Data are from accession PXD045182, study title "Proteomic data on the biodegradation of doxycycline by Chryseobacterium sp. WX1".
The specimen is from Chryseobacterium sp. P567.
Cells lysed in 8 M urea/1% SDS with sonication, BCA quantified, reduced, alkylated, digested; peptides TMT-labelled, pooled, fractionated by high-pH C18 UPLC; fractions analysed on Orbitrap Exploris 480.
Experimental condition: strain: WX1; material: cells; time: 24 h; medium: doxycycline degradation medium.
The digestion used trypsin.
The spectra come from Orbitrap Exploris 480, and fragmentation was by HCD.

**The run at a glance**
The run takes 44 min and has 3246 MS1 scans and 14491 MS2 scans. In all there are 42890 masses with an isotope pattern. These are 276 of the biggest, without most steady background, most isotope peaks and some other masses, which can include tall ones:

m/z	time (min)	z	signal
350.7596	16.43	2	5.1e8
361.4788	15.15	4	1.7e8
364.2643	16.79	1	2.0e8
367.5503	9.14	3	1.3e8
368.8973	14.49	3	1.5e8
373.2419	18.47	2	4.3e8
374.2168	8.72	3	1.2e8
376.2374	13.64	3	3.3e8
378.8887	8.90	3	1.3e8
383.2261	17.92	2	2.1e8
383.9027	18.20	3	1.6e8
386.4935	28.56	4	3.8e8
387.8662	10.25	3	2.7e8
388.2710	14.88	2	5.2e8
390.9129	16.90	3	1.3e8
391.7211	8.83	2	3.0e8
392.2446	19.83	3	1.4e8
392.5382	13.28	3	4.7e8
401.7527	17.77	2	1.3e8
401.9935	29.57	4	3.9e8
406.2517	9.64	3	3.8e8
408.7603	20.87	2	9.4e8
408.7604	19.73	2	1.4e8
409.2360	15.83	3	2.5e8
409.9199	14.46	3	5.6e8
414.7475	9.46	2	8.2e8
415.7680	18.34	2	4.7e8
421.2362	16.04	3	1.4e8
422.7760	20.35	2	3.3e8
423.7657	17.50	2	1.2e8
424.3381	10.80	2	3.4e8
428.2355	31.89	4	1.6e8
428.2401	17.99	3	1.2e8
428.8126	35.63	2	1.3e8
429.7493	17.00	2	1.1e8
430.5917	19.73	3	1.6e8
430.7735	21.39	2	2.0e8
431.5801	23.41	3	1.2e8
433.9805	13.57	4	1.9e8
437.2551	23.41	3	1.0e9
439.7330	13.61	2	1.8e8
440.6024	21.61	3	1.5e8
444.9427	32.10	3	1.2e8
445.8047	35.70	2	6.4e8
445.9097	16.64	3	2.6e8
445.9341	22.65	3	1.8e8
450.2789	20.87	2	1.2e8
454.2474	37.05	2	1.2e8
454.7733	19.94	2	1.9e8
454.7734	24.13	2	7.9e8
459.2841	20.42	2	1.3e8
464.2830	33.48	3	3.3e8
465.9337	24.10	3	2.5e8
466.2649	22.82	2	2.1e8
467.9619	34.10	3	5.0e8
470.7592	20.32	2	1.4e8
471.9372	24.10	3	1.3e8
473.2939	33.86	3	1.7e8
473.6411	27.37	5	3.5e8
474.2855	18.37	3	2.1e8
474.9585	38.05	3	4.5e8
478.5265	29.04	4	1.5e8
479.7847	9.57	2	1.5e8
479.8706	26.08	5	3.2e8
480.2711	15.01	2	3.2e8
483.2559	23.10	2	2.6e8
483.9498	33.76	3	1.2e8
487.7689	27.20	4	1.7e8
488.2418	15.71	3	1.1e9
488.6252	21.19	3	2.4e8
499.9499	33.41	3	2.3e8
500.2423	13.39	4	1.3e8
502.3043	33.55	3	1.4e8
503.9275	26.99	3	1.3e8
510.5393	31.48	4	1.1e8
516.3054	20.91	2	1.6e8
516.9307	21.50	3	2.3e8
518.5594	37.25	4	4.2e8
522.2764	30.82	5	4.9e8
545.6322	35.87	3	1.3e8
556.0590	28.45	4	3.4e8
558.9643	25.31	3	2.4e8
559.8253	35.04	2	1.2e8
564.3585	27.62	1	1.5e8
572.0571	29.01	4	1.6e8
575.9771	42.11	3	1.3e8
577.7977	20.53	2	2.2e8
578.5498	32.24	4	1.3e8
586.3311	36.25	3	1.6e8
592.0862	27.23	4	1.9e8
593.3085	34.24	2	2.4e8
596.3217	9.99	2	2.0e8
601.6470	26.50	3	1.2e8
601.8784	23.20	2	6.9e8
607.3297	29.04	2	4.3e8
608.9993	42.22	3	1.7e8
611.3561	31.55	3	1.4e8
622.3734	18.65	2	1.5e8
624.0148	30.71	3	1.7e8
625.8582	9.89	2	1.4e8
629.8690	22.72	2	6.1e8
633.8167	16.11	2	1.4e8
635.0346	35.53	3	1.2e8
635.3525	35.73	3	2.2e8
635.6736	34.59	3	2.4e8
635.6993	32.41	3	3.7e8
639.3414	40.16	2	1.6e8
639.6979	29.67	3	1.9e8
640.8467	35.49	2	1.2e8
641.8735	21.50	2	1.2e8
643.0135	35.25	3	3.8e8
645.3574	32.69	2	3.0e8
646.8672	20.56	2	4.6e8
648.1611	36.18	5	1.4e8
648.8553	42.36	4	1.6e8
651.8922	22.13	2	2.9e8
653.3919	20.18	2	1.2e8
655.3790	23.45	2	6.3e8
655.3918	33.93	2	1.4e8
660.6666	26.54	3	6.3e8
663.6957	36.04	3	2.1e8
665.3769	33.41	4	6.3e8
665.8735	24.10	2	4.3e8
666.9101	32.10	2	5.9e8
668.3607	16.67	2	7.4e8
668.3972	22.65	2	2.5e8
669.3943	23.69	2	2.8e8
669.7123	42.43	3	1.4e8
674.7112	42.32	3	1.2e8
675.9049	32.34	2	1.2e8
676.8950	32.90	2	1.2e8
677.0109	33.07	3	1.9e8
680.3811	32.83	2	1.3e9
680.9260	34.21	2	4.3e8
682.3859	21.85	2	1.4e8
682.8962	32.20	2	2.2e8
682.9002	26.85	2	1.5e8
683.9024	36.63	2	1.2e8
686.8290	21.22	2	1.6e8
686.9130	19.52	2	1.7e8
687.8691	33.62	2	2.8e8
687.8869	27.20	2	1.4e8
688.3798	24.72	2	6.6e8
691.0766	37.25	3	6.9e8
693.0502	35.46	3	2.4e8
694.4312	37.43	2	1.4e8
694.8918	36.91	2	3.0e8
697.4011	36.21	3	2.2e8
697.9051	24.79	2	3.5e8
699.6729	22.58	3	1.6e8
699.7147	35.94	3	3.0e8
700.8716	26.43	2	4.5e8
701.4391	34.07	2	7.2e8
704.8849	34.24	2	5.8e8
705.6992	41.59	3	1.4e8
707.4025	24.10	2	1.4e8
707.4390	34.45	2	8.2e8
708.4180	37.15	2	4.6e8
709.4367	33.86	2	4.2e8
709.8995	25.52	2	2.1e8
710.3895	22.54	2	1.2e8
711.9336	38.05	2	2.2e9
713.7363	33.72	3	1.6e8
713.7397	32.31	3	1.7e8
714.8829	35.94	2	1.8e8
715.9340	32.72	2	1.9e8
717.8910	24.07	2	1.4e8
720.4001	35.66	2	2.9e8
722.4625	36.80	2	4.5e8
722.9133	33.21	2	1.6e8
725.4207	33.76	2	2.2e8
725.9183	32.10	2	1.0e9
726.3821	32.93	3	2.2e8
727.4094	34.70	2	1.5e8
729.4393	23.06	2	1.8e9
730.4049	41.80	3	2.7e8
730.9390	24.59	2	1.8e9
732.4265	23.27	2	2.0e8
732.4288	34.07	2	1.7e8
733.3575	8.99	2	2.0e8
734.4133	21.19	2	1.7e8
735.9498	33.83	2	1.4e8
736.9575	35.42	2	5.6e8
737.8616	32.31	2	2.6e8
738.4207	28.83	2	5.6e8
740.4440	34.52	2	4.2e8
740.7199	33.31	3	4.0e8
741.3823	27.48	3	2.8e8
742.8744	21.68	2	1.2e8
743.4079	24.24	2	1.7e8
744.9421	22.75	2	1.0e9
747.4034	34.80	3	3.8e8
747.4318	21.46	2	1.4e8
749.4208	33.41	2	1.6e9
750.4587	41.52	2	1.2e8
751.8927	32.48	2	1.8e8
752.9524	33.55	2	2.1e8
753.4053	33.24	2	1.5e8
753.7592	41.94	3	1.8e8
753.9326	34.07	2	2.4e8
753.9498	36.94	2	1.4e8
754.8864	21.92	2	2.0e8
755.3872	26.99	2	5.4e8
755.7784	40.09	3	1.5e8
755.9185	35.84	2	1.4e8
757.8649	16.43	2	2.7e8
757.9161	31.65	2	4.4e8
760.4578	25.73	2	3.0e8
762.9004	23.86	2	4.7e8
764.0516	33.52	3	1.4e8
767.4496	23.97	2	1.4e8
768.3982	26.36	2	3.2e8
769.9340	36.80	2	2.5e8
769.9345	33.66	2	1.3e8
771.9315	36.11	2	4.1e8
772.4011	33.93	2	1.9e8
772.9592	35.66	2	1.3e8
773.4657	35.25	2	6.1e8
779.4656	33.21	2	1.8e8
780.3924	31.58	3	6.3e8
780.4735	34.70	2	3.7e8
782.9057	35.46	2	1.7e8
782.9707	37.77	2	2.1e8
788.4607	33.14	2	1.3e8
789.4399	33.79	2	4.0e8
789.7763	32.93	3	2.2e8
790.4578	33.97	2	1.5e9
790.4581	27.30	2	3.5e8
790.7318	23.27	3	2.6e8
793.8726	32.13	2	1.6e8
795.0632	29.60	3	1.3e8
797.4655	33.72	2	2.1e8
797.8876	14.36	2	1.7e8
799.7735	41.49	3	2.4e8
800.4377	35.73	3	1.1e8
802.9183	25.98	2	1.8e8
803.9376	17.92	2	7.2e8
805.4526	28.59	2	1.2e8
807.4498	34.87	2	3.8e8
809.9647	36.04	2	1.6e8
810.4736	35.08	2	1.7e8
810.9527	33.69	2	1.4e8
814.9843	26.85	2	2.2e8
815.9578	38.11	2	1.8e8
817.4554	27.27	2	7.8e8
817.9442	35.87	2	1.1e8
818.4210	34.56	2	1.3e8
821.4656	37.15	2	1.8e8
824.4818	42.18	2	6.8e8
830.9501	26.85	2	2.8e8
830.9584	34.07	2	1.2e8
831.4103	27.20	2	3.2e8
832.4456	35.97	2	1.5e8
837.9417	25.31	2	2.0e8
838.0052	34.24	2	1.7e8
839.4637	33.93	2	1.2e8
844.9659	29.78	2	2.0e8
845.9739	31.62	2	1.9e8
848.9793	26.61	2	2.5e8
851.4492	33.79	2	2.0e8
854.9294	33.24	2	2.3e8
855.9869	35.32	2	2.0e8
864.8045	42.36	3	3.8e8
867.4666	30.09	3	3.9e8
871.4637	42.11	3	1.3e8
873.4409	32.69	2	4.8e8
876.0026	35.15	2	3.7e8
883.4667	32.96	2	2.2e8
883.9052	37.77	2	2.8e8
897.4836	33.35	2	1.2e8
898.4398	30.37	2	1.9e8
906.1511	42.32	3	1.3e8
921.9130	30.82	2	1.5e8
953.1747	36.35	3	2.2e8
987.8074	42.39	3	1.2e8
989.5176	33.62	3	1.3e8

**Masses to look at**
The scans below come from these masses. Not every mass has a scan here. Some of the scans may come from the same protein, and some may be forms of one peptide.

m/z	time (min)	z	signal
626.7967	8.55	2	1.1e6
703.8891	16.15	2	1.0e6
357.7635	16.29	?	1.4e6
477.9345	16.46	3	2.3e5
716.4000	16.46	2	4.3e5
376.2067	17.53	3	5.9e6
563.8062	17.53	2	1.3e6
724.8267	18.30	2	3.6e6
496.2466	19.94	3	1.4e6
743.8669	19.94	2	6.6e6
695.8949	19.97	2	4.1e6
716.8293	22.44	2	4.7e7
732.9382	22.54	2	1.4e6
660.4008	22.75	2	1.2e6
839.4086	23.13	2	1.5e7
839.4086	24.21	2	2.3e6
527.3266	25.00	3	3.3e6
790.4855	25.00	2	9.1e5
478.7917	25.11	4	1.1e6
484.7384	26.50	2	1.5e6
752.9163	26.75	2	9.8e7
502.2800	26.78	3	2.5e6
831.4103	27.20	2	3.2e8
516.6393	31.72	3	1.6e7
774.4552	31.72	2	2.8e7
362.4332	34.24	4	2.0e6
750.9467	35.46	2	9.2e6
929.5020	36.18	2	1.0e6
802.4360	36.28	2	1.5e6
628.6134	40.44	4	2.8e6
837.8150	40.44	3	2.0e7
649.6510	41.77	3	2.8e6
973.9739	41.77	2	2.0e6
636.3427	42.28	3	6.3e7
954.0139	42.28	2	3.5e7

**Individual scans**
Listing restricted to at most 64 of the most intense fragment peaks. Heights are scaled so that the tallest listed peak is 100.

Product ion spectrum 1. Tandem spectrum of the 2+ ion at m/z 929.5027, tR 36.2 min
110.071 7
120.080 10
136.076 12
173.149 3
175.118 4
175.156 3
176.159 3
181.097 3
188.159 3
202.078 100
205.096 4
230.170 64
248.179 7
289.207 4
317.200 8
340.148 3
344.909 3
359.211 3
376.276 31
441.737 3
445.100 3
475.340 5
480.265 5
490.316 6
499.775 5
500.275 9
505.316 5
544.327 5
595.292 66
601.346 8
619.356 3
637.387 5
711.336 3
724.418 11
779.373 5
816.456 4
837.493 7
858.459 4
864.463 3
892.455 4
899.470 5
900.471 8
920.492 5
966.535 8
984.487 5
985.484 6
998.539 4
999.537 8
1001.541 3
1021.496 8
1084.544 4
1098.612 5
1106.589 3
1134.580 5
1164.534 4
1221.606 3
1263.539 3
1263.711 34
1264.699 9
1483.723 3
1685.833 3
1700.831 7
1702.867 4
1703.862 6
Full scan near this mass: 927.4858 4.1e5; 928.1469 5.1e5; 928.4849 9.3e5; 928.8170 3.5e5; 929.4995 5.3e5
Assigned peaks:
m/z 120.080: imm. F
m/z 136.076: imm. Y
m/z 230.170: cleaved tag
m/z 289.207: a1
m/z 317.200: b1
m/z 376.276: y1
m/z 480.265: b2
m/z 490.316: y2
m/z 595.292: b3
m/z 637.387: y3
m/z 724.418: y4
m/z 779.373: b5
m/z 837.493: y5
m/z 864.463: a6
m/z 892.455: b6
m/z 920.492: p-H2O^2+
m/z 966.535: y6
m/z 1021.496: b7
m/z 1106.589: a8
m/z 1134.580: b8
m/z 1221.606: b9
m/z 1263.711: y9
Rank 1: (+229.16)-SYDPSIELSFNK(+229.16), 99%

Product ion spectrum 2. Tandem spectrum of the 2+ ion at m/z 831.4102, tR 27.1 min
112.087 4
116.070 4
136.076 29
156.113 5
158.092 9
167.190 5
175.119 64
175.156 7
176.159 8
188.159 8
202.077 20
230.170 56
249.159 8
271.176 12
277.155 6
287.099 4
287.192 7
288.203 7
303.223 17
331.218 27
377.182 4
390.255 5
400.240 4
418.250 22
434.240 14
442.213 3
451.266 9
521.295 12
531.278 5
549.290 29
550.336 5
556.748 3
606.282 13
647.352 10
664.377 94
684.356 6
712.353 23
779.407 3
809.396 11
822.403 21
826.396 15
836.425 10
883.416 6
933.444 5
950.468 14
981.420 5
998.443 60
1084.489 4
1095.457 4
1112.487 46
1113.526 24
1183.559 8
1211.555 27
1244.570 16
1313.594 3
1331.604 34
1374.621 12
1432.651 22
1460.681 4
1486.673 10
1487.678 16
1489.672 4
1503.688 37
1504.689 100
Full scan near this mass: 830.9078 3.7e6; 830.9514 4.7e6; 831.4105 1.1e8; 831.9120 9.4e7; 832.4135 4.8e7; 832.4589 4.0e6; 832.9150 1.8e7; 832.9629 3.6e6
Assigned peaks:
m/z 112.087: imm. R-NH3
m/z 136.076: imm. Y
m/z 158.092: y1-NH3
m/z 175.119: y1
m/z 230.170: cleaved tag
m/z 249.159: YL-CO internal
m/z 271.176: y2-NH3
m/z 277.155: YL internal
m/z 287.099: NGD internal
m/z 288.203: y2
m/z 303.223: a1
m/z 331.218: b1
m/z 377.182: NVY internal
m/z 390.255: a2
m/z 400.240: b2-H2O
m/z 418.250: b2
m/z 434.240: y3-NH3
m/z 451.266: y3
m/z 521.295: a3
m/z 531.278: b3-H2O
m/z 549.290: b3
m/z 550.336: y4
m/z 647.352: y5-NH3
m/z 664.377: y5
m/z 684.356: a4
m/z 712.353: b4
m/z 779.407: y6
m/z 822.403: p-H2O^2+
m/z 826.396: b5
m/z 836.425: y7
m/z 883.416: b6
m/z 933.444: y8-NH3
m/z 950.468: y8
m/z 981.420: b7-NH3
m/z 998.443: b7
m/z 1084.489: a8
m/z 1095.457: b8-NH3
m/z 1112.487: b8
m/z 1113.526: y9
m/z 1183.559: a9
m/z 1211.555: b9
m/z 1244.570: y10
m/z 1313.594: y11-H2O
m/z 1331.604: y11
m/z 1374.621: b10
Rank 1: (+229.16)-TSMYNGDNVYLR, 99%

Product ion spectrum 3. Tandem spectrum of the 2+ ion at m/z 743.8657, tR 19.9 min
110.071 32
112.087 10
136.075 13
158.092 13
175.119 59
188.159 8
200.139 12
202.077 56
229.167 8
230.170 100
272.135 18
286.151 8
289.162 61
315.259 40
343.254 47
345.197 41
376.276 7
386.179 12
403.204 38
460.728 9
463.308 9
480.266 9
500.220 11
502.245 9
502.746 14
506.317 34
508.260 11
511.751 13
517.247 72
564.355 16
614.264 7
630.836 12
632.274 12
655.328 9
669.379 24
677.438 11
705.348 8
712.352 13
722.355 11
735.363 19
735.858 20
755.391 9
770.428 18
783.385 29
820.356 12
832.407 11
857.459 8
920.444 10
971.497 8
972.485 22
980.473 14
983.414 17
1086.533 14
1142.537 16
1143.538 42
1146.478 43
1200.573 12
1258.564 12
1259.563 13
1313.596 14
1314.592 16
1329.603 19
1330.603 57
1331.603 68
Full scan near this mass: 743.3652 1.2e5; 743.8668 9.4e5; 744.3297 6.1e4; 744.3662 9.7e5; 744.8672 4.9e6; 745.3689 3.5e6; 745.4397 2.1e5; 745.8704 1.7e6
Assigned peaks:
m/z 110.071: imm. H
m/z 112.087: imm. R-NH3
m/z 136.075: imm. Y
m/z 158.092: y1-NH3
m/z 175.119: y1
m/z 230.170: cleaved tag
m/z 286.151: y2-NH3
m/z 345.197: b1
m/z 460.728: b6^2+
m/z 480.266: a2
m/z 502.245: b7-H2O^2+
m/z 508.260: b2
m/z 655.328: b3
m/z 712.352: b4
m/z 755.391: a5
m/z 783.385: b5
m/z 832.407: y7
m/z 920.444: b6
m/z 1142.537: y9
Rank 1: (+229.16)-DYFGAHTYQR, 99%

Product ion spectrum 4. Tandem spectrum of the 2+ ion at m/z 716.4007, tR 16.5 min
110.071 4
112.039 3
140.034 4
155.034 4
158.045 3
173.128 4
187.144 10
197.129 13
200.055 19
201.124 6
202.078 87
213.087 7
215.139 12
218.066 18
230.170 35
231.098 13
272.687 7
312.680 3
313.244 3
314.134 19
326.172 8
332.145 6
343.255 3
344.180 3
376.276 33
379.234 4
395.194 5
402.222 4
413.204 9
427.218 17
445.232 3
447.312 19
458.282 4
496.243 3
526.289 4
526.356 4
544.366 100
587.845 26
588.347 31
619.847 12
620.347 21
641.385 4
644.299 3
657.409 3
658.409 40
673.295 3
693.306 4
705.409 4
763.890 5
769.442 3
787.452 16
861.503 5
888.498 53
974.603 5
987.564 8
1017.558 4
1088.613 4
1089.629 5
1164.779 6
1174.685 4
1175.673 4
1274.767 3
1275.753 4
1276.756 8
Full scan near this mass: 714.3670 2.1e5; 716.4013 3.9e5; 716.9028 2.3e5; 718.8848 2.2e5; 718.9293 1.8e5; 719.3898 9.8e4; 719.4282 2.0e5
Assigned peaks:
m/z 173.128: TV-CO internal
m/z 187.144: a2
m/z 197.129: b2-H2O
m/z 201.124: TV internal
m/z 213.087: TE-H2O internal
m/z 215.139: b2
m/z 230.170: cleaved tag
m/z 231.098: TE internal
m/z 314.134: TET-H2O internal
m/z 326.172: b3-H2O
m/z 332.145: TET internal
m/z 344.180: b3
m/z 376.276: y1
m/z 427.218: b4-H2O
m/z 445.232: b4
m/z 447.312: y2
m/z 526.289: b5-H2O
m/z 526.356: y3-H2O
m/z 544.366: y3
m/z 641.385: y4-NH3
m/z 658.409: y4
m/z 769.442: y5-H2O
m/z 787.452: y5
m/z 888.498: y6
m/z 987.564: y7
m/z 1088.613: y8
Rank 1: ITETVTENPAK(+229.16), 99%

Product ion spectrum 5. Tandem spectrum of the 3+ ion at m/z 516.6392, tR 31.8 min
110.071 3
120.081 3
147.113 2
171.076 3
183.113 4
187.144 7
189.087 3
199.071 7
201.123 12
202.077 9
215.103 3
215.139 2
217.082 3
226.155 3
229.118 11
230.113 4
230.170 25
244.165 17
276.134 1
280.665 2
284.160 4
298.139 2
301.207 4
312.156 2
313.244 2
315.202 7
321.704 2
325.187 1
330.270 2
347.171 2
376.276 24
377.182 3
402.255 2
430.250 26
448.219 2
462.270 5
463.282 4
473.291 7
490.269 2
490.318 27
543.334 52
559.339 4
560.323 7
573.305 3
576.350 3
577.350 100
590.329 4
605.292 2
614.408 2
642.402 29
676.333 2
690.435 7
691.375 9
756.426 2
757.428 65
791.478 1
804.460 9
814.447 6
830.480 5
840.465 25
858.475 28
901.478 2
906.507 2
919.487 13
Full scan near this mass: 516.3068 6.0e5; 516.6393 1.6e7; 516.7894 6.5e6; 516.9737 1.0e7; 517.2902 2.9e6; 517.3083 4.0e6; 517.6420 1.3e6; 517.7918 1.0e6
Assigned peaks:
m/z 183.113: IS-H2O internal
m/z 187.144: TI-CO internal
m/z 189.087: N(+0.98)T-CO internal
m/z 199.071: N(+0.98)T-H2O internal
m/z 201.123: IS internal
m/z 215.103: VN(+0.98) internal
m/z 215.139: TI internal
m/z 217.082: N(+0.98)T internal
m/z 230.170: cleaved tag
m/z 280.665: y3-NH3^2+
m/z 301.207: b1
m/z 376.276: y1
m/z 402.255: a2
m/z 430.250: b2
m/z 473.291: y2-NH3
m/z 490.318: y2
m/z 543.334: b3
m/z 559.339: y3-H2O
m/z 560.323: y3-NH3
m/z 577.350: y3
m/z 614.408: a4
m/z 642.402: b4
m/z 690.435: y4
m/z 757.428: b5
m/z 791.478: y5
m/z 830.480: a6
m/z 840.465: b6-H2O
m/z 858.475: b6
m/z 906.507: y6
Rank 1: (+229.16)-AELVN(+0.98)TISNK(+229.16), 99%

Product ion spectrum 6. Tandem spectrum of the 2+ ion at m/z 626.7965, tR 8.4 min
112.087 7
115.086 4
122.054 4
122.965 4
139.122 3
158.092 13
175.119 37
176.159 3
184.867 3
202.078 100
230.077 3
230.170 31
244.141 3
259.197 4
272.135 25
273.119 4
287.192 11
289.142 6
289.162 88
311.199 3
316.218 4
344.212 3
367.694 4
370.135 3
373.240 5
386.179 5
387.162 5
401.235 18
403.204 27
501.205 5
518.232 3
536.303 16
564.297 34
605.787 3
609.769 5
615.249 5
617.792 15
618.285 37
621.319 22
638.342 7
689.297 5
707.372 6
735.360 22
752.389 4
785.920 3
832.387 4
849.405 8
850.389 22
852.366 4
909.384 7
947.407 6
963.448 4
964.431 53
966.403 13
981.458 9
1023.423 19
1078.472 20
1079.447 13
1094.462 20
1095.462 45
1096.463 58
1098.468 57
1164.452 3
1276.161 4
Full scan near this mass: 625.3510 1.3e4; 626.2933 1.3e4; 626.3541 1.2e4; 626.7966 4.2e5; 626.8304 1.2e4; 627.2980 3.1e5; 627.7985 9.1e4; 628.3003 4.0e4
Assigned peaks:
m/z 112.087: imm. R-NH3
m/z 158.092: y1-NH3
m/z 175.119: y1
m/z 230.077: NN(+0.98) internal
m/z 230.170: cleaved tag
m/z 259.197: a1
m/z 272.135: y2-NH3
m/z 287.192: b1
m/z 289.162: y2
m/z 316.218: a2
m/z 344.212: b2
m/z 373.240: a3
m/z 386.179: y3-H2O
m/z 387.162: y3-NH3
m/z 401.235: b3
m/z 501.205: y4-NH3
m/z 518.232: y4
m/z 536.303: a4
m/z 564.297: b4
m/z 615.249: y5-NH3
m/z 617.792: p-H2O^2+
m/z 618.285: p-NH3^2+
m/z 621.319: b5
m/z 689.297: y6
m/z 707.372: a6
m/z 735.360: b6
m/z 849.405: b7
m/z 852.366: y7
m/z 909.384: y8
m/z 947.407: b8-NH3
m/z 964.431: b8
m/z 966.403: y9
m/z 1078.472: b9
Rank 1: (+229.16)-GGGYGNNN(+0.98)NR, 90%; or (+229.16)-GGGYGNN(+0.98)NNR, 5%

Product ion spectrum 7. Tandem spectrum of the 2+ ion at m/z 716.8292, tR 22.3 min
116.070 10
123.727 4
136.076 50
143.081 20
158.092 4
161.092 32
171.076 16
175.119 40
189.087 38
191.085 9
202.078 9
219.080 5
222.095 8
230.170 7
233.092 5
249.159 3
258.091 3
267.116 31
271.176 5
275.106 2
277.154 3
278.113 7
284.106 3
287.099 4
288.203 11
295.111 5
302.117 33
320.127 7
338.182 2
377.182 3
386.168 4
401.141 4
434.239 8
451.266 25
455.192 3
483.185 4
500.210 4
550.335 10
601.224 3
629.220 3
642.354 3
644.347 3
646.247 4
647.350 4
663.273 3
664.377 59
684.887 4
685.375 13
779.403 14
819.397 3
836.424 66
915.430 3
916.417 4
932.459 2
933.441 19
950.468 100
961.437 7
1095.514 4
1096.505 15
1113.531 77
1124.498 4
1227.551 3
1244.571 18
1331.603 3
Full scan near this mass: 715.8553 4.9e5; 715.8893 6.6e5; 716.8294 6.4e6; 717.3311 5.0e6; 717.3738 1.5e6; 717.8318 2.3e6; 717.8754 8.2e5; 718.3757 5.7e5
Against scan 2, this peptide measures about 229.16 Da lighter. Recurring here: that scan's y4, y5, y6, y7, y8, y9, y10 and y11. Shifted by that mass: scan 2's b2 to 189.087, b3 to 320.127.
Assigned peaks:
m/z 136.076: imm. Y
m/z 158.092: y1-NH3
m/z 161.092: a2
m/z 171.076: b2-H2O
m/z 175.119: y1
m/z 189.087: b2
m/z 191.085: SM-CO internal
m/z 219.080: SM internal
m/z 249.159: YL-CO internal
m/z 267.116: MY-CO internal
m/z 271.176: y2-NH3
m/z 277.154: YL internal
m/z 278.113: YN internal
m/z 287.099: NGD internal
m/z 288.203: y2
m/z 295.111: MY internal
m/z 302.117: b3-H2O
m/z 320.127: b3
m/z 377.182: NVY internal
m/z 386.168: GDNV internal
m/z 401.141: NGDN internal
m/z 434.239: y3-NH3
m/z 451.266: y3
m/z 550.335: y4
m/z 647.350: y5-NH3
m/z 664.377: y5
m/z 779.403: y6
m/z 819.397: y7-NH3
m/z 836.424: y7
m/z 932.459: y8-H2O
m/z 933.441: y8-NH3
m/z 950.468: y8
m/z 1095.514: y9-H2O
m/z 1096.505: y9-NH3
m/z 1113.531: y9
m/z 1227.551: y10-NH3
m/z 1244.571: y10
m/z 1331.603: y11
Rank 1: TSMYNGDNVYLR, 99%

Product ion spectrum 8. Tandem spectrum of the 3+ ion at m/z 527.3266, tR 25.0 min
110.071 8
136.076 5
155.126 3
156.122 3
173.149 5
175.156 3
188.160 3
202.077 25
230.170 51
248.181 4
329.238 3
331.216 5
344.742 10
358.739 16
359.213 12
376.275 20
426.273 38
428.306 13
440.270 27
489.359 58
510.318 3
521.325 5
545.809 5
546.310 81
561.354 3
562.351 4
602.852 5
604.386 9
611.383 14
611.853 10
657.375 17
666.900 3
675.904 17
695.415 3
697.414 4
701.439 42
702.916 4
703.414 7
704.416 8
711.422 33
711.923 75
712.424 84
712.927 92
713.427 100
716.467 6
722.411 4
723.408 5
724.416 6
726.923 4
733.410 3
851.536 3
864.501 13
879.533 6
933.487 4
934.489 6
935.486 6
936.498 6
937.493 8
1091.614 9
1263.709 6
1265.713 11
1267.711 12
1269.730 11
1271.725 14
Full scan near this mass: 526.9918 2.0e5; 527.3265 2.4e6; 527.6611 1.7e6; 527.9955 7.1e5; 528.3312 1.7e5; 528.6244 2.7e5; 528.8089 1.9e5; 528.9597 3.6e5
Assigned peaks:
m/z 136.076: imm. Y
m/z 230.170: cleaved tag
m/z 331.216: a1
m/z 358.739: b2^2+
m/z 359.213: b1
m/z 376.275: y1
m/z 440.270: b3^2+
m/z 489.359: y2
m/z 521.325: p-H2O^3+
m/z 546.310: b5^2+
m/z 602.852: b6^2+
m/z 604.386: y3
m/z 611.383: y6^2+
m/z 701.439: y4
m/z 716.467: b2
m/z 733.410: K(+229.16)YPD internal
m/z 851.536: a3
m/z 864.501: y5
m/z 879.533: b3
m/z 1091.614: b5
Rank 1: (+229.16)-EK(+229.16)YPDLK(+229.16), 99%

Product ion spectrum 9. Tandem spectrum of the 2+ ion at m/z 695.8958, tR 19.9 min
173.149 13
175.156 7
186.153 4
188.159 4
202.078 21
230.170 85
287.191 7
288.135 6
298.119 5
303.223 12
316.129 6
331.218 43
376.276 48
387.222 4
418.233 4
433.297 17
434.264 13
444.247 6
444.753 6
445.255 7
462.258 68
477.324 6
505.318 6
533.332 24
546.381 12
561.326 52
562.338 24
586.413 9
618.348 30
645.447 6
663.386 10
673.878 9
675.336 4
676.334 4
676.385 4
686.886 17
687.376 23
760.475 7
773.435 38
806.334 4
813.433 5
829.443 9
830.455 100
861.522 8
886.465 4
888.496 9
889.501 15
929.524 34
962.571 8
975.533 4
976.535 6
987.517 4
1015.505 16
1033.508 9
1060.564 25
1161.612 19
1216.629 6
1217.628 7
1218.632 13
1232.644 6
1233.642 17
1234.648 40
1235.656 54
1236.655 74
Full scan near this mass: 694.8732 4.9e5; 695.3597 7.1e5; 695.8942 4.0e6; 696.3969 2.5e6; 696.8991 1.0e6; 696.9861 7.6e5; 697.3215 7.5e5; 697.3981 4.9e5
Assigned peaks:
m/z 230.170: cleaved tag
m/z 303.223: a1
m/z 331.218: b1
m/z 376.276: y1
m/z 387.222: y5^2+
m/z 434.264: a2
m/z 444.247: b2-H2O
m/z 462.258: b2
m/z 505.318: y2
m/z 533.332: a3
m/z 561.326: b3
m/z 562.338: y3
m/z 618.348: b4
m/z 676.385: y4
m/z 686.886: p-H2O^2+
m/z 687.376: p-NH3^2+
m/z 773.435: y5
m/z 813.433: y6-NH3
m/z 829.443: b6
m/z 830.455: y6
m/z 886.465: b7
m/z 929.524: y7
m/z 987.517: a8
m/z 1015.505: b8
m/z 1060.564: y8
Rank 1: (+229.16)-TMVGPNGEK(+229.16), 90%

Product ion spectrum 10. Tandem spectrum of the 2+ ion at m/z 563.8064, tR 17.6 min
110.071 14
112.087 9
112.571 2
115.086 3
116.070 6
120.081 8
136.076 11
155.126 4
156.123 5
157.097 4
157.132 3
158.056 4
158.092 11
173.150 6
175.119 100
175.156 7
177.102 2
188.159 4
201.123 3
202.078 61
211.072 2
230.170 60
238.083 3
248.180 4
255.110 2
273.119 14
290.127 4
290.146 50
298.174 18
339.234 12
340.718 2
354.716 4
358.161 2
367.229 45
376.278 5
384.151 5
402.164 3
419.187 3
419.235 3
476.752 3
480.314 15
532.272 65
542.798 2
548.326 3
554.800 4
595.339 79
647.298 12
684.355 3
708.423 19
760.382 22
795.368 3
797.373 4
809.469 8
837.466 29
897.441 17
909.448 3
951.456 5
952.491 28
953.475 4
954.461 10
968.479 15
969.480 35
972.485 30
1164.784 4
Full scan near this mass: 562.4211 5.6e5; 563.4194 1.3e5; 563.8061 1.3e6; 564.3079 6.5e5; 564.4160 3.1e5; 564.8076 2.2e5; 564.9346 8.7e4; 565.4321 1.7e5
Assigned peaks:
m/z 110.071: imm. H
m/z 112.087: imm. R-NH3
m/z 158.092: y1-NH3
m/z 175.119: y1
m/z 230.170: cleaved tag
m/z 273.119: y2-NH3
m/z 290.146: y2
m/z 339.234: a1
m/z 354.716: b4^2+
m/z 358.161: DLE internal
m/z 367.229: b1
m/z 402.164: y3-NH3
m/z 419.187: y3
m/z 419.235: b5^2+
m/z 476.752: b6^2+
m/z 480.314: b2
m/z 532.272: y4
m/z 554.800: p-H2O^2+
m/z 595.339: b3
m/z 647.298: y5
m/z 708.423: b4
m/z 760.382: y6
m/z 809.469: a5
m/z 837.466: b5
m/z 952.491: b6
Rank 1: (+229.16)-HIDLEDR, 99%

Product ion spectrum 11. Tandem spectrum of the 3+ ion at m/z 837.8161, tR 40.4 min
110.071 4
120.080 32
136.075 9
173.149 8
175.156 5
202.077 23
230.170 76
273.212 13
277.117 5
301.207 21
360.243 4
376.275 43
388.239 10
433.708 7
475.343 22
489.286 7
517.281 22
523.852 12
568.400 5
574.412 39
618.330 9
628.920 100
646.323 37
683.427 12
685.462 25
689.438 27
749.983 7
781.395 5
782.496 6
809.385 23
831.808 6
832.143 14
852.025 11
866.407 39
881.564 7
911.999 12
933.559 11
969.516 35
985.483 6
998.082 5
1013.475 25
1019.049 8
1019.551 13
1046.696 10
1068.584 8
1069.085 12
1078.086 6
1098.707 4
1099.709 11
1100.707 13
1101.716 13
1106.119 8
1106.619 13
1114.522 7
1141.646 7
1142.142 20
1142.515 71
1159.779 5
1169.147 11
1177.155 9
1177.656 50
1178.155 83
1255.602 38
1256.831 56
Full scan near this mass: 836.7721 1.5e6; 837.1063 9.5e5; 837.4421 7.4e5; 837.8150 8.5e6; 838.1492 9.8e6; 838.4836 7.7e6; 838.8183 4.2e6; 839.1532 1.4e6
Assigned peaks:
m/z 120.080: imm. F
m/z 136.075: imm. Y
m/z 230.170: cleaved tag
m/z 273.212: a1
m/z 277.117: FE internal
m/z 301.207: b1
m/z 360.243: a2
m/z 376.275: y1
m/z 388.239: b2
m/z 475.343: y2
m/z 489.286: a3
m/z 517.281: b3
m/z 523.852: y5^2+
m/z 568.400: PLK(+229.16) internal
m/z 574.412: y3
m/z 618.330: a4
m/z 628.920: y7^2+
m/z 646.323: b4
m/z 683.427: PLK(+229.16)D internal
m/z 685.462: y8^2+
m/z 689.438: y4
m/z 749.983: y9^2+
m/z 781.395: a5
m/z 782.496: PLK(+229.16)DV internal
m/z 809.385: b5
m/z 831.808: p-H2O^3+
m/z 832.143: p-NH3^3+
m/z 852.025: y11^2+
m/z 866.407: b6
m/z 881.564: PLK(+229.16)DVV internal
m/z 911.999: b12^2+
m/z 933.559: y12^2+
m/z 969.516: b13^2+
m/z 985.483: a7
m/z 998.082: y13^2+
m/z 1013.475: b7
m/z 1019.049: b14^2+
m/z 1019.551: b14^2+ isotope
m/z 1046.696: y5
m/z 1068.584: b15^2+
m/z 1069.085: b15^2+ isotope
m/z 1106.119: y15^2+
m/z 1106.619: y15^2+ isotope
m/z 1114.522: a8
m/z 1142.515: b8
m/z 1159.779: y6
m/z 1255.602: b9
m/z 1256.831: y7
Rank 1: (+229.16)-ASEEYGFEIPLK(+229.16)DVVK(+229.16), 99%

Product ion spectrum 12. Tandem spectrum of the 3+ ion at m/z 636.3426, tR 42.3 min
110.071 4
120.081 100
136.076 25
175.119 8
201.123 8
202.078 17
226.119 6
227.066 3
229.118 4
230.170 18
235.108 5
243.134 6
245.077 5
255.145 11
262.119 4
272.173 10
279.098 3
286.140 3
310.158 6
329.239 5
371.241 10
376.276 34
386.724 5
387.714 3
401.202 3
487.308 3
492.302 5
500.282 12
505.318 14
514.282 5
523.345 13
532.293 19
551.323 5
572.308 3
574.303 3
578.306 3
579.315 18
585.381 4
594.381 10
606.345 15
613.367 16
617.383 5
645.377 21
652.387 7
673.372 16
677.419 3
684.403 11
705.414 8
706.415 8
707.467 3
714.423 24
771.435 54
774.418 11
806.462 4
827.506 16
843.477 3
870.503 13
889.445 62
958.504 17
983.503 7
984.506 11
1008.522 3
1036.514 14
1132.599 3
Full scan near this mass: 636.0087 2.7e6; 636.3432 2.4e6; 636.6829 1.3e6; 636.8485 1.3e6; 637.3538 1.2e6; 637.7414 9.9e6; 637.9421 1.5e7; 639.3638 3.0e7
Assigned peaks:
m/z 120.081: imm. F
m/z 175.119: y1
m/z 201.123: SL internal
m/z 227.066: ED-H2O internal
m/z 229.118: EV internal
m/z 230.170: cleaved tag
m/z 243.134: LE internal
m/z 245.077: ED internal
m/z 255.145: y2-NH3
m/z 272.173: y2
m/z 371.241: y3
m/z 401.202: SALE internal
m/z 500.282: y4
m/z 514.282: b4-H2O
m/z 532.293: b4
m/z 613.367: y5
m/z 617.383: a5
m/z 645.377: b5
m/z 684.403: y6
m/z 771.435: y7
m/z 774.418: b6
m/z 870.503: y8
m/z 889.445: b7
m/z 1008.522: a8
m/z 1036.514: b8
m/z 1132.599: y10
Rank 1: (+229.16)-GTGSLEDFVSALEVPR picked at isotope +1, 99%

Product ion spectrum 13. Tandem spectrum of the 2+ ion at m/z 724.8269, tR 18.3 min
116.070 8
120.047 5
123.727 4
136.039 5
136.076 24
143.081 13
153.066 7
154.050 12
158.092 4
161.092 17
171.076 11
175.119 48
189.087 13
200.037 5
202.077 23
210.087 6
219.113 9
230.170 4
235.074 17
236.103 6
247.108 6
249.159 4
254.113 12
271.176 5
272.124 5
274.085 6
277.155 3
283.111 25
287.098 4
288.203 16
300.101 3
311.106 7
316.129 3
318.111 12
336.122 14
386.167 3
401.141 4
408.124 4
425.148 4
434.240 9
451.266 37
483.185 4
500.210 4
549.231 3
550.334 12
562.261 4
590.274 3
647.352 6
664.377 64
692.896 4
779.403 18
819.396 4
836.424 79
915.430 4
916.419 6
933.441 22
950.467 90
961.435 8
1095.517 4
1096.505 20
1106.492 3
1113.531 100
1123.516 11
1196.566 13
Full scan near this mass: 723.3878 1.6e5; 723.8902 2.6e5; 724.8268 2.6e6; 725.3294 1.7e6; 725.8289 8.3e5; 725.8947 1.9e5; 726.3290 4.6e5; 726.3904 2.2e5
Against scan 7, this peptide measures about 16.00 Da heavier. The peaks in common include scan 7's y2, y3, y4, y5, y6, y7, y8 and y9. Moved by the same mass: scan 7's b3 to 336.122.
Assigned peaks:
m/z 136.076: imm. Y
m/z 158.092: y1-NH3
m/z 161.092: a2
m/z 171.076: b2-H2O
m/z 175.119: y1
m/z 189.087: b2
m/z 235.074: SM(+15.99) internal
m/z 249.159: YL-CO internal
m/z 271.176: y2-NH3
m/z 272.124: b3-CH4SO
m/z 277.155: YL internal
m/z 283.111: M(+15.99)Y-CO internal
m/z 287.098: NGD internal
m/z 288.203: y2
m/z 311.106: M(+15.99)Y internal
m/z 318.111: b3-H2O
m/z 336.122: b3
m/z 386.167: GDNV internal
m/z 401.141: NGDN internal
m/z 425.148: M(+15.99)YN internal
m/z 434.240: y3-NH3
m/z 451.266: y3
m/z 549.231: b5-CH4SO
m/z 550.334: y4
m/z 647.352: y5-NH3
m/z 664.377: y5
m/z 779.403: y6
m/z 819.396: y7-NH3
m/z 836.424: y7
m/z 933.441: y8-NH3
m/z 950.467: y8
m/z 1095.517: y9-H2O
m/z 1096.505: y9-NH3
m/z 1113.531: y9
m/z 1196.566: y10-CH4SO
Rank 1: TSM(+15.99)YNGDNVYLR, 99%

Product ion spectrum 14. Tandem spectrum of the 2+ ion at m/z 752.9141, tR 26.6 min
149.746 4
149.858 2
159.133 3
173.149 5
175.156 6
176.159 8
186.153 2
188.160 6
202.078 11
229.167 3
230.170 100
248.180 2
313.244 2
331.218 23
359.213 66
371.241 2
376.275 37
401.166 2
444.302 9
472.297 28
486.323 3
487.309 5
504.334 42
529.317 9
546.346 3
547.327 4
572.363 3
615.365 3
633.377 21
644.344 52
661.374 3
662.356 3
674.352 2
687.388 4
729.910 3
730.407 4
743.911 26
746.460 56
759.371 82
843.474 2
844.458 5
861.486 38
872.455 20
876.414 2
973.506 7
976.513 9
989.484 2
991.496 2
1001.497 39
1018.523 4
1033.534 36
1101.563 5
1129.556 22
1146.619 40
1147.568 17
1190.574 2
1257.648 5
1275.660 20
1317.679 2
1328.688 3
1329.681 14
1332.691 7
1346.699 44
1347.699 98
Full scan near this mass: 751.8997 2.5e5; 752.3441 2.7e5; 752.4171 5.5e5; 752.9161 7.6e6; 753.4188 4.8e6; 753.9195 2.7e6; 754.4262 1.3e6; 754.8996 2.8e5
Assigned peaks:
m/z 230.170: cleaved tag
m/z 331.218: a1
m/z 359.213: b1
m/z 376.275: y1
m/z 401.166: LGDD internal
m/z 444.302: a2
m/z 472.297: b2
m/z 486.323: y2-H2O
m/z 487.309: y2-NH3
m/z 504.334: y2
m/z 529.317: b3
m/z 615.365: y3-H2O
m/z 633.377: y3
m/z 644.344: b4
m/z 743.911: p-H2O^2+
m/z 746.460: y4
m/z 759.371: b5
m/z 843.474: y5-H2O
m/z 844.458: y5-NH3
m/z 861.486: y5
m/z 872.455: b6
m/z 973.506: a7
m/z 976.513: y6
m/z 1001.497: b7
m/z 1033.534: y7
m/z 1101.563: a8
m/z 1129.556: b8
m/z 1146.619: y8
Rank 1: (+229.16)-ELGDDLEQK(+229.16), 99%

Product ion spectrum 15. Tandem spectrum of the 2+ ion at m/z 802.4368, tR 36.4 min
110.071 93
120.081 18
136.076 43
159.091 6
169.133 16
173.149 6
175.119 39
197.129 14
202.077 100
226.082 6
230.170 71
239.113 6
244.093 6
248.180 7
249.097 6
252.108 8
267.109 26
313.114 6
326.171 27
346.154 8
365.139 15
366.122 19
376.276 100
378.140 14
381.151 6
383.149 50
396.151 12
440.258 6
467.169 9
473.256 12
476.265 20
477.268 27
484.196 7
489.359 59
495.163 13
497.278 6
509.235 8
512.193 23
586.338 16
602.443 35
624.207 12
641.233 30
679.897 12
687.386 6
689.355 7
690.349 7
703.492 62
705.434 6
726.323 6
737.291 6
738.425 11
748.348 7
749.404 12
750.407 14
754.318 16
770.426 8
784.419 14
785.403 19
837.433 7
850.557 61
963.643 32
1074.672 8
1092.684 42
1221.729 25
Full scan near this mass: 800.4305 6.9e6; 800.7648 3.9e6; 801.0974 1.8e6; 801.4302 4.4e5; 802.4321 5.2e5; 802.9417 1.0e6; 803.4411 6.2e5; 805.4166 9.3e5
Assigned peaks:
m/z 110.071: imm. H
m/z 120.081: imm. F
m/z 230.170: cleaved tag
m/z 239.113: HE-CO internal
m/z 249.097: HE-H2O internal
m/z 252.108: NH internal
m/z 267.109: HE internal
m/z 365.139: b3-H2O
m/z 366.122: b3-NH3
m/z 376.276: y1
m/z 378.140: HEE-H2O internal
m/z 381.151: NHE internal
m/z 383.149: b3
m/z 396.151: HEE internal
m/z 484.196: a4
m/z 489.359: y2
m/z 495.163: b4-NH3
m/z 509.235: HEEL internal
m/z 512.193: b4
m/z 602.443: y3
m/z 624.207: b5-NH3
m/z 641.233: b5
m/z 679.897: y9^2+
m/z 703.492: y4
m/z 726.323: a6
m/z 737.291: b6-NH3
m/z 754.318: b6
m/z 850.557: y5
m/z 963.643: y6
m/z 1074.672: y7-H2O
m/z 1092.684: y7
m/z 1221.729: y8
Rank 1: MNHEELFTLLK(+229.16), 99%

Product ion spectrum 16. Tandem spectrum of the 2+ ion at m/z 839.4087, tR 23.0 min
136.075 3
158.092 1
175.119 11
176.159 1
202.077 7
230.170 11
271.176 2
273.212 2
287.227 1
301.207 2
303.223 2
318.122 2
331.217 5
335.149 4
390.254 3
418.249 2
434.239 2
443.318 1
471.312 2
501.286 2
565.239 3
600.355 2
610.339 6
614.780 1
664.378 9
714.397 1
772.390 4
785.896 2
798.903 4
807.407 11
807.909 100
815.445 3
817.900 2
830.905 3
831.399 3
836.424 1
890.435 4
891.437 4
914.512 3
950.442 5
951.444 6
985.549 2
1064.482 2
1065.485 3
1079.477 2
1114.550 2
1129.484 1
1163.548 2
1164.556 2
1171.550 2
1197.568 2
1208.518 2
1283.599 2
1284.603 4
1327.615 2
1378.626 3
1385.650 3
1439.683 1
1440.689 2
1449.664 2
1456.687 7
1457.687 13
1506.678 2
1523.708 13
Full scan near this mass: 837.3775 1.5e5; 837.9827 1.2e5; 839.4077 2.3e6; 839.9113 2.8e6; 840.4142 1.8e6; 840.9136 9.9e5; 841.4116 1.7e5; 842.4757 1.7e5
Relative to scan 13, this peptide measures about 229.16 Da heavier. The peaks in common include scan 13's y1, y5 and y7. Moved by the same mass: that scan's b2 to 418.249.
Assigned peaks:
m/z 136.075: imm. Y
m/z 158.092: y1-NH3
m/z 175.119: y1
m/z 230.170: cleaved tag
m/z 271.176: y2-NH3
m/z 303.223: a1
m/z 331.217: b1
m/z 390.254: a2
m/z 418.249: b2
m/z 434.239: y3-NH3
m/z 501.286: b3-CH4SO
m/z 664.378: y5
m/z 807.407: p-CH4SO^2+
m/z 836.424: y7
m/z 950.442: b7-CH4SO
m/z 951.444: b7-CH4SO isotope
m/z 1064.482: b8-CH4SO
m/z 1065.485: b8-CH4SO isotope
m/z 1163.548: b9-CH4SO
m/z 1164.556: b9-CH4SO isotope
m/z 1283.599: y11-CH4SO
Rank 1: (+229.16)-TSM(+15.99)YNGDNVYLR, 90%

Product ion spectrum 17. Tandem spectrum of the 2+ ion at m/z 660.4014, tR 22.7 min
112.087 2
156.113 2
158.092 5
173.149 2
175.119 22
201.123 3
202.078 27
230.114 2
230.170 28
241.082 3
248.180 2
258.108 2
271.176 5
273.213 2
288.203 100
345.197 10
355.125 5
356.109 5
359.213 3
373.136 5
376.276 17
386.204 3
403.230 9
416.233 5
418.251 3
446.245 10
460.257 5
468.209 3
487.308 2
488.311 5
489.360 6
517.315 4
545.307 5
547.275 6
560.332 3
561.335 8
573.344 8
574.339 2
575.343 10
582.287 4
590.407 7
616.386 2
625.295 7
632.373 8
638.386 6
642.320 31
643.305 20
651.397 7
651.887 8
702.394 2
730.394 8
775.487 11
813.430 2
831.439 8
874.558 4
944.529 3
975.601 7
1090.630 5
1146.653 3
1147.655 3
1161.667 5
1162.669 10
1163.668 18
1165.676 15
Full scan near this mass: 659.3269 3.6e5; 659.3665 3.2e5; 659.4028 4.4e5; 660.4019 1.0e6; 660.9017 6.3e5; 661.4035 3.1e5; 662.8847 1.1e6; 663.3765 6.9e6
Assigned peaks:
m/z 230.170: cleaved tag
m/z 345.197: b1
m/z 376.276: y1
m/z 386.204: TVNA internal
m/z 418.251: a2
m/z 446.245: b2
m/z 488.311: y7^2+
m/z 489.360: y2
m/z 517.315: a3
m/z 590.407: y3
m/z 651.397: p-H2O^2+
m/z 651.887: p-NH3^2+
m/z 702.394: a5
m/z 730.394: b5
m/z 775.487: y5
m/z 813.430: b6-H2O
m/z 831.439: b6
m/z 874.558: y6
m/z 944.529: b7
m/z 975.601: y7
Rank 1: (+229.16)-DTVNATLK(+229.16), 80%

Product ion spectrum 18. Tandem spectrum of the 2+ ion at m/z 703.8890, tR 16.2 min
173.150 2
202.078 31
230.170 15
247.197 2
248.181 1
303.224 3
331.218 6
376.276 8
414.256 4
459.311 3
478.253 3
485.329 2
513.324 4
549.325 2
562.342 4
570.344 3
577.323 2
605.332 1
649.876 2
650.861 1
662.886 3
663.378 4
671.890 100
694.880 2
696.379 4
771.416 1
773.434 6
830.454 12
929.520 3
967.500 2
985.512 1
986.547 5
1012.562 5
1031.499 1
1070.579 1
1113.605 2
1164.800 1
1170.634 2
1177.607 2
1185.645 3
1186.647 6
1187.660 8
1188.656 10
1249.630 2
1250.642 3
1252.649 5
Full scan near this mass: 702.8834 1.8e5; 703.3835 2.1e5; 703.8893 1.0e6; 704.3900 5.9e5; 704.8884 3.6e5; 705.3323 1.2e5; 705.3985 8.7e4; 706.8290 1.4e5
Compared with scan 9, this peptide measures about 15.99 Da heavier. Recurring here: that scan's b1, y1, y3, y5, y6 and y7. Moved by the same mass: that scan's b2 to 478.253, b3 to 577.323, b8 to 1031.499.
Assigned peaks:
m/z 230.170: cleaved tag
m/z 303.224: a1
m/z 331.218: b1
m/z 376.276: y1
m/z 414.256: b2-CH4SO
m/z 478.253: b2
m/z 513.324: b3-CH4SO
m/z 549.325: a3
m/z 562.342: y3
m/z 570.344: b4-CH4SO
m/z 577.323: b3
m/z 671.890: p-CH4SO^2+
m/z 694.880: p-H2O^2+
m/z 773.434: y5
m/z 830.454: y6
m/z 929.520: y7
m/z 967.500: b8-CH4SO
m/z 1012.562: y8-CH4SO
m/z 1031.499: b8
Rank 1: (+229.16)-TM(+15.99)VGPNGEK(+229.16), 99%

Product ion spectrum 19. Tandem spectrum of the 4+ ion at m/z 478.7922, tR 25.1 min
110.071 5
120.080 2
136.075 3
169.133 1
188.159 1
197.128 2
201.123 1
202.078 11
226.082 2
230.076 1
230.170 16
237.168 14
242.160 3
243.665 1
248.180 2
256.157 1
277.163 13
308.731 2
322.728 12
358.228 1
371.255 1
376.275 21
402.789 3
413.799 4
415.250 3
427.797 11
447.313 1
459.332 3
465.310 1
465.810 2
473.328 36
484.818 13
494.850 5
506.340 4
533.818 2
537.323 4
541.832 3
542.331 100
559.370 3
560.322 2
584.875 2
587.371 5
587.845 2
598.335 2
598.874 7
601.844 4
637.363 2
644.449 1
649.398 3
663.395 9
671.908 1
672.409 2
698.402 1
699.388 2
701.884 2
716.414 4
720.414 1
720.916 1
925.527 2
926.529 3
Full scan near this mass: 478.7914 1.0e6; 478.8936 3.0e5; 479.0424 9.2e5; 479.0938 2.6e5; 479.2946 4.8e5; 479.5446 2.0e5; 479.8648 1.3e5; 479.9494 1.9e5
Assigned peaks:
m/z 230.076: ND internal
m/z 230.170: cleaved tag
m/z 237.168: y2^2+
m/z 322.728: b2^2+
m/z 371.255: b3^2+
m/z 376.275: y1
m/z 415.250: y5^2+
m/z 427.797: b4^2+
m/z 473.328: y2
m/z 484.818: b5^2+
m/z 533.818: b6-NH3^2+
m/z 542.331: b6^2+
m/z 587.371: y3
m/z 598.874: b7^2+
m/z 644.449: b2
m/z 663.395: b8^2+
m/z 698.402: y4-H2O
m/z 699.388: y4-NH3
m/z 716.414: y4
m/z 720.414: b9^2+
m/z 720.916: b9^2+ isotope
Rank 1: (+229.16)-GK(+229.16)PINDIENPK(+229.16), 99%

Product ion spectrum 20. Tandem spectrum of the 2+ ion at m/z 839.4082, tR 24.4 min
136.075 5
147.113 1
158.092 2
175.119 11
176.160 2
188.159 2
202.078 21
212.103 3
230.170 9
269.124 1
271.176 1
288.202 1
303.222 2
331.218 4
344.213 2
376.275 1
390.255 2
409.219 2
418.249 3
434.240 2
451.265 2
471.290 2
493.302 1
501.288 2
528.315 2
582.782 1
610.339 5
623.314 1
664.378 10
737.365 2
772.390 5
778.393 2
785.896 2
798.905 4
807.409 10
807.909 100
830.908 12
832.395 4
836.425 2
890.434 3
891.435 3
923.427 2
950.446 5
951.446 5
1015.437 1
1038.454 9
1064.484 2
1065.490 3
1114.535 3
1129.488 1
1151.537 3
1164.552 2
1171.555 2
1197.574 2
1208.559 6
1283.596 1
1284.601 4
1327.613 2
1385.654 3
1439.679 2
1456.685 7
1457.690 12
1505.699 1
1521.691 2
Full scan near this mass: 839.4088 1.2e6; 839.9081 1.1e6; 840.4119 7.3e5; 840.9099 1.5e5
Same precursor as scan 16. Recurring here: that scan's b1, b2, y1, y5 and y7.
Assigned peaks:
m/z 136.075: imm. Y
m/z 158.092: y1-NH3
m/z 175.119: y1
m/z 230.170: cleaved tag
m/z 271.176: y2-NH3
m/z 288.202: y2
m/z 303.222: a1
m/z 331.218: b1
m/z 390.255: a2
m/z 418.249: b2
m/z 434.240: y3-NH3
m/z 451.265: y3
m/z 501.288: b3-CH4SO
m/z 664.378: y5
m/z 778.393: b5-CH4SO
m/z 807.409: p-CH4SO^2+
m/z 836.425: y7
m/z 950.446: b7-CH4SO
m/z 951.446: b7-CH4SO isotope
m/z 1064.484: b8-CH4SO
m/z 1065.490: b8-CH4SO isotope
m/z 1283.596: y11-CH4SO
Rank 1: (+229.16)-TSM(+15.99)YNGDNVYLR, 90%

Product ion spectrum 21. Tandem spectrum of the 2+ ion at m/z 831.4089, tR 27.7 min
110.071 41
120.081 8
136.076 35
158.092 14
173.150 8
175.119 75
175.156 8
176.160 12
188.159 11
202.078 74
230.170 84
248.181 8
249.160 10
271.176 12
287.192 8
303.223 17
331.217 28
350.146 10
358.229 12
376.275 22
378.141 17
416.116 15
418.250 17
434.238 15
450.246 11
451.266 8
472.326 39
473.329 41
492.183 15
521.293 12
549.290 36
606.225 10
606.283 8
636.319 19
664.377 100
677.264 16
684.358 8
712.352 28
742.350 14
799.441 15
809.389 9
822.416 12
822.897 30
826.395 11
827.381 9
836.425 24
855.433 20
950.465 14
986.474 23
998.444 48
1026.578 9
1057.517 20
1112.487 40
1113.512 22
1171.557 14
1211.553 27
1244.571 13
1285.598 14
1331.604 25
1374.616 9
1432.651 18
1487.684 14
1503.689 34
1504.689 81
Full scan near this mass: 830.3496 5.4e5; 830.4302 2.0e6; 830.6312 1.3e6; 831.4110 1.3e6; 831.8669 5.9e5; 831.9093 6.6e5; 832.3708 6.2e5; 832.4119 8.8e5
The same precursor as scan 2. The peaks in common include that scan's b10, y1, y3, y5, y7, y8, y10 and y11.
Assigned peaks:
m/z 136.076: imm. Y
m/z 158.092: y1-NH3
m/z 175.119: y1
m/z 230.170: cleaved tag
m/z 271.176: y2-NH3
m/z 303.223: a1
m/z 331.217: b1
m/z 418.250: b2
m/z 434.238: y3-NH3
m/z 451.266: y3
m/z 521.293: a3
m/z 549.290: b3
m/z 664.377: y5
m/z 684.358: a4
m/z 712.352: b4
m/z 822.897: p-NH3^2+
m/z 826.395: b5
m/z 836.425: y7
m/z 950.465: y8
m/z 998.444: b7
m/z 1112.487: b8
m/z 1211.553: b9
m/z 1244.571: y10
m/z 1331.604: y11
m/z 1374.616: b10
Rank 1: (+229.16)-TSMYNGDNVYLR, 99%

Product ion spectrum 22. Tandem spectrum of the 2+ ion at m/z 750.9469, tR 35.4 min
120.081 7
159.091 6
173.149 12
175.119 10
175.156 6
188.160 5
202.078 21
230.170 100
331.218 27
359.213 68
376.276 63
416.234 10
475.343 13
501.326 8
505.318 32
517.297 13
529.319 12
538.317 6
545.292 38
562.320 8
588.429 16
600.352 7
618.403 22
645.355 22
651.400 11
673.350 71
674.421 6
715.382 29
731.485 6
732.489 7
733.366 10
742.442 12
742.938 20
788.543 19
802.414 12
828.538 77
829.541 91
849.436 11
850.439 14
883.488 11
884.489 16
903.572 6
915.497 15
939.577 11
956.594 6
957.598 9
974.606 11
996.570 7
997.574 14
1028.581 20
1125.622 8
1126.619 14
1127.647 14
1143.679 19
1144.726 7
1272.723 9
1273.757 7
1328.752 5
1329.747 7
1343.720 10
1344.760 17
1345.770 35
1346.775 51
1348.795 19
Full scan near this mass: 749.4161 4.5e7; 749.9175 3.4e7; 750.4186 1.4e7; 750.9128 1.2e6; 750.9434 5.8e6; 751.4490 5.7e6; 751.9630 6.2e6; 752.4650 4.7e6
Assigned peaks:
m/z 159.091: imm. W
m/z 230.170: cleaved tag
m/z 331.218: a1
m/z 359.213: b1
m/z 376.276: y1
m/z 505.318: y2
m/z 517.297: a2
m/z 545.292: b2
m/z 618.403: y3
m/z 645.355: a3
m/z 673.350: b3
m/z 731.485: y4
m/z 828.538: y5
m/z 883.488: b5
m/z 939.577: y6-NH3
m/z 956.594: y6
m/z 996.570: b6
m/z 1125.622: b7
Rank 1: (+229.16)-EWQPLIEK(+229.16), 99%

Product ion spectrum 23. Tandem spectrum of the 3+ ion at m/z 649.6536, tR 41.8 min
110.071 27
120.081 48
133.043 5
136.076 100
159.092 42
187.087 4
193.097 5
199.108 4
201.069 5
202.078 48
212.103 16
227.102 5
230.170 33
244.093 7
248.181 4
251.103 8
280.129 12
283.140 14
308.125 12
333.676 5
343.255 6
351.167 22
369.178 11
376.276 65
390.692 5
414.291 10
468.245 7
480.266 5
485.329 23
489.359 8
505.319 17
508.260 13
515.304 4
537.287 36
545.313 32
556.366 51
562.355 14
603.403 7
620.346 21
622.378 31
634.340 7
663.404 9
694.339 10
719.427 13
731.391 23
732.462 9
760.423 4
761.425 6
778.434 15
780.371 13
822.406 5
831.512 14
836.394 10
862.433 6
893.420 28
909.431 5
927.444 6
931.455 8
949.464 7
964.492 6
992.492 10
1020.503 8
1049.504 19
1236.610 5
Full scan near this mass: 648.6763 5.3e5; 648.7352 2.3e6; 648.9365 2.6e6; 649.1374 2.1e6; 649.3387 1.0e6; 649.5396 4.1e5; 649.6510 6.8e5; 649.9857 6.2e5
Assigned peaks:
m/z 120.081: imm. F
m/z 133.043: imm. C(cam)
m/z 159.092: imm. W
m/z 230.170: cleaved tag
m/z 376.276: y1
m/z 390.692: y4^2+
m/z 505.319: y2
m/z 545.313: b3
m/z 620.346: y3
m/z 731.391: b4
m/z 780.371: y4
m/z 862.433: b5
m/z 909.431: y5-H2O
m/z 927.444: y5
m/z 931.455: b6-H2O
m/z 949.464: b6
m/z 1020.503: b7
Rank 1: (+229.16)-SLDWMSAFC(+57.02)DEK(+229.16), 99%

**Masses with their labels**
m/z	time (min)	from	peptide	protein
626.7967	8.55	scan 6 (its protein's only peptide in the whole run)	(+229.16)-GGGYGNNN(+0.98)NR (site uncertain)	RNA-binding protein (A0A1Z3VZN6) (rests on one peptide)
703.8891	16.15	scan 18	(+229.16)-TM(+15.99)VGPNGEK(+229.16)	SRPBCC domain-containing protein (A0A411DRB8)
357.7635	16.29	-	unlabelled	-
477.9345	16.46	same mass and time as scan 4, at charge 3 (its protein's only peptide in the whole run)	ITETVTENPAK(+229.16)	Thioredoxin family protein (A0A411DHY6) (rests on one peptide)
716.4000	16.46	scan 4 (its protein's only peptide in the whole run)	ITETVTENPAK(+229.16)	Thioredoxin family protein (A0A411DHY6) (rests on one peptide)
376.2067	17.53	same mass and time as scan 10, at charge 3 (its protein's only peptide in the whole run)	(+229.16)-HIDLEDR	histidine kinase (A0AAD0YVX3) (rests on one peptide)
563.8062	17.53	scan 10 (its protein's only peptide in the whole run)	(+229.16)-HIDLEDR	histidine kinase (A0AAD0YVX3) (rests on one peptide)
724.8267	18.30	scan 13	TSM(+15.99)YNGDNVYLR	DNA-binding protein (A0A0N0ZTD9)
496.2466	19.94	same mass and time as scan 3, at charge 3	(+229.16)-DYFGAHTYQR	gndA
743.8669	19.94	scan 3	(+229.16)-DYFGAHTYQR	gndA
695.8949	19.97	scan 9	(+229.16)-TMVGPNGEK(+229.16)	SRPBCC domain-containing protein (A0A411DRB8)
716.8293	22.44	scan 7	TSMYNGDNVYLR	DNA-binding protein (A0A0N0ZTD9)
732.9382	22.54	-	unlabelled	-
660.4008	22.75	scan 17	(+229.16)-DTVNATLK(+229.16) (uncertain)	Acyl carrier protein (A0A1Z3W2D6), if the peptide is right
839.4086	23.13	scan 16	(+229.16)-TSM(+15.99)YNGDNVYLR	DNA-binding protein (A0A0N0ZTD9)
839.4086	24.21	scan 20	(+229.16)-TSM(+15.99)YNGDNVYLR	DNA-binding protein (A0A0N0ZTD9)
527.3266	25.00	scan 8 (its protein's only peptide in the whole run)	(+229.16)-EK(+229.16)YPDLK(+229.16)	DNA-binding response regulator (A0AAD1DVU5) (rests on one peptide)
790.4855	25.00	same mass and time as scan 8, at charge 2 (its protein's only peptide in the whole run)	(+229.16)-EK(+229.16)YPDLK(+229.16)	DNA-binding response regulator (A0AAD1DVU5) (rests on one peptide)
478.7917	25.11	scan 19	(+229.16)-GK(+229.16)PINDIENPK(+229.16)	6-carboxy-5,6,7,8-tetrahydropterin synthase (A0A411DK12)
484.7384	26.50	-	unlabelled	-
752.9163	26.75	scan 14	(+229.16)-ELGDDLEQK(+229.16)	6-carboxy-5,6,7,8-tetrahydropterin synthase (A0A411DK12)
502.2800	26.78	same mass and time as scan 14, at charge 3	(+229.16)-ELGDDLEQK(+229.16)	6-carboxy-5,6,7,8-tetrahydropterin synthase (A0A411DK12)
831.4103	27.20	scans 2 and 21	(+229.16)-TSMYNGDNVYLR	DNA-binding protein (A0A0N0ZTD9)
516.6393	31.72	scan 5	(+229.16)-AELVN(+0.98)TISNK(+229.16)	DNA-binding protein (A0A0N0ZTD9)
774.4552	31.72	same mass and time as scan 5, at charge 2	(+229.16)-AELVN(+0.98)TISNK(+229.16)	DNA-binding protein (A0A0N0ZTD9)
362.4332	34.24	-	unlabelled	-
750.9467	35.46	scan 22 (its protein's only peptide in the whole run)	(+229.16)-EWQPLIEK(+229.16)	Cupin domain-containing protein (A0AAD0YSH3) (rests on one peptide)
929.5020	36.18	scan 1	(+229.16)-SYDPSIELSFNK(+229.16)	Uncharacterized protein (A0A411DL69)
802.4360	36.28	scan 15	MNHEELFTLLK(+229.16)	Acyl carrier protein (A0A1Z3W2D6)
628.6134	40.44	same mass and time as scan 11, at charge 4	(+229.16)-ASEEYGFEIPLK(+229.16)DVVK(+229.16)	gndA
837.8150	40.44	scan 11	(+229.16)-ASEEYGFEIPLK(+229.16)DVVK(+229.16)	gndA
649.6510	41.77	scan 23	(+229.16)-SLDWMSAFC(+57.02)DEK(+229.16)	SRPBCC domain-containing protein (A0A411DRB8)
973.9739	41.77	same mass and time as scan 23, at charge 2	(+229.16)-SLDWMSAFC(+57.02)DEK(+229.16)	SRPBCC domain-containing protein (A0A411DRB8)
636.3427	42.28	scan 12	(+229.16)-GTGSLEDFVSALEVPR picked at isotope +1	gndA
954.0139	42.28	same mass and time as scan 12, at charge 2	(+229.16)-GTGSLEDFVSALEVPR picked at isotope +1	gndA

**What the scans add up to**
- Scans 2, 5, 7, 13, 16, 20 and 21: 2 peptides of DNA-binding protein (AOB46_16145, A0A0N0ZTD9, Chryseobacterium indologenes). These scans cover residues 4-13 and 34-45 of its 96 residues.
- Scans 3, 11 and 12: 3 peptides of 6-phosphogluconate dehydrogenase, decarboxylating (gndA, A0A411DHH8, Chryseobacterium indologenes). These scans cover residues 54-69, 344-359 and 447-456 of its 472 residues.
- Scans 9, 18 and 23: 2 peptides of SRPBCC domain-containing protein (EU348_17765, A0A411DRB8, Chryseobacterium indologenes). These scans cover residues 66-74 and 91-102 of its 163 residues.
- Scans 14 and 19: 2 peptides of 6-carboxy-5,6,7,8-tetrahydropterin synthase (EU348_05660, A0A411DK12, Chryseobacterium indologenes). These scans cover residues 39-49 and 85-93 of its 148 residues.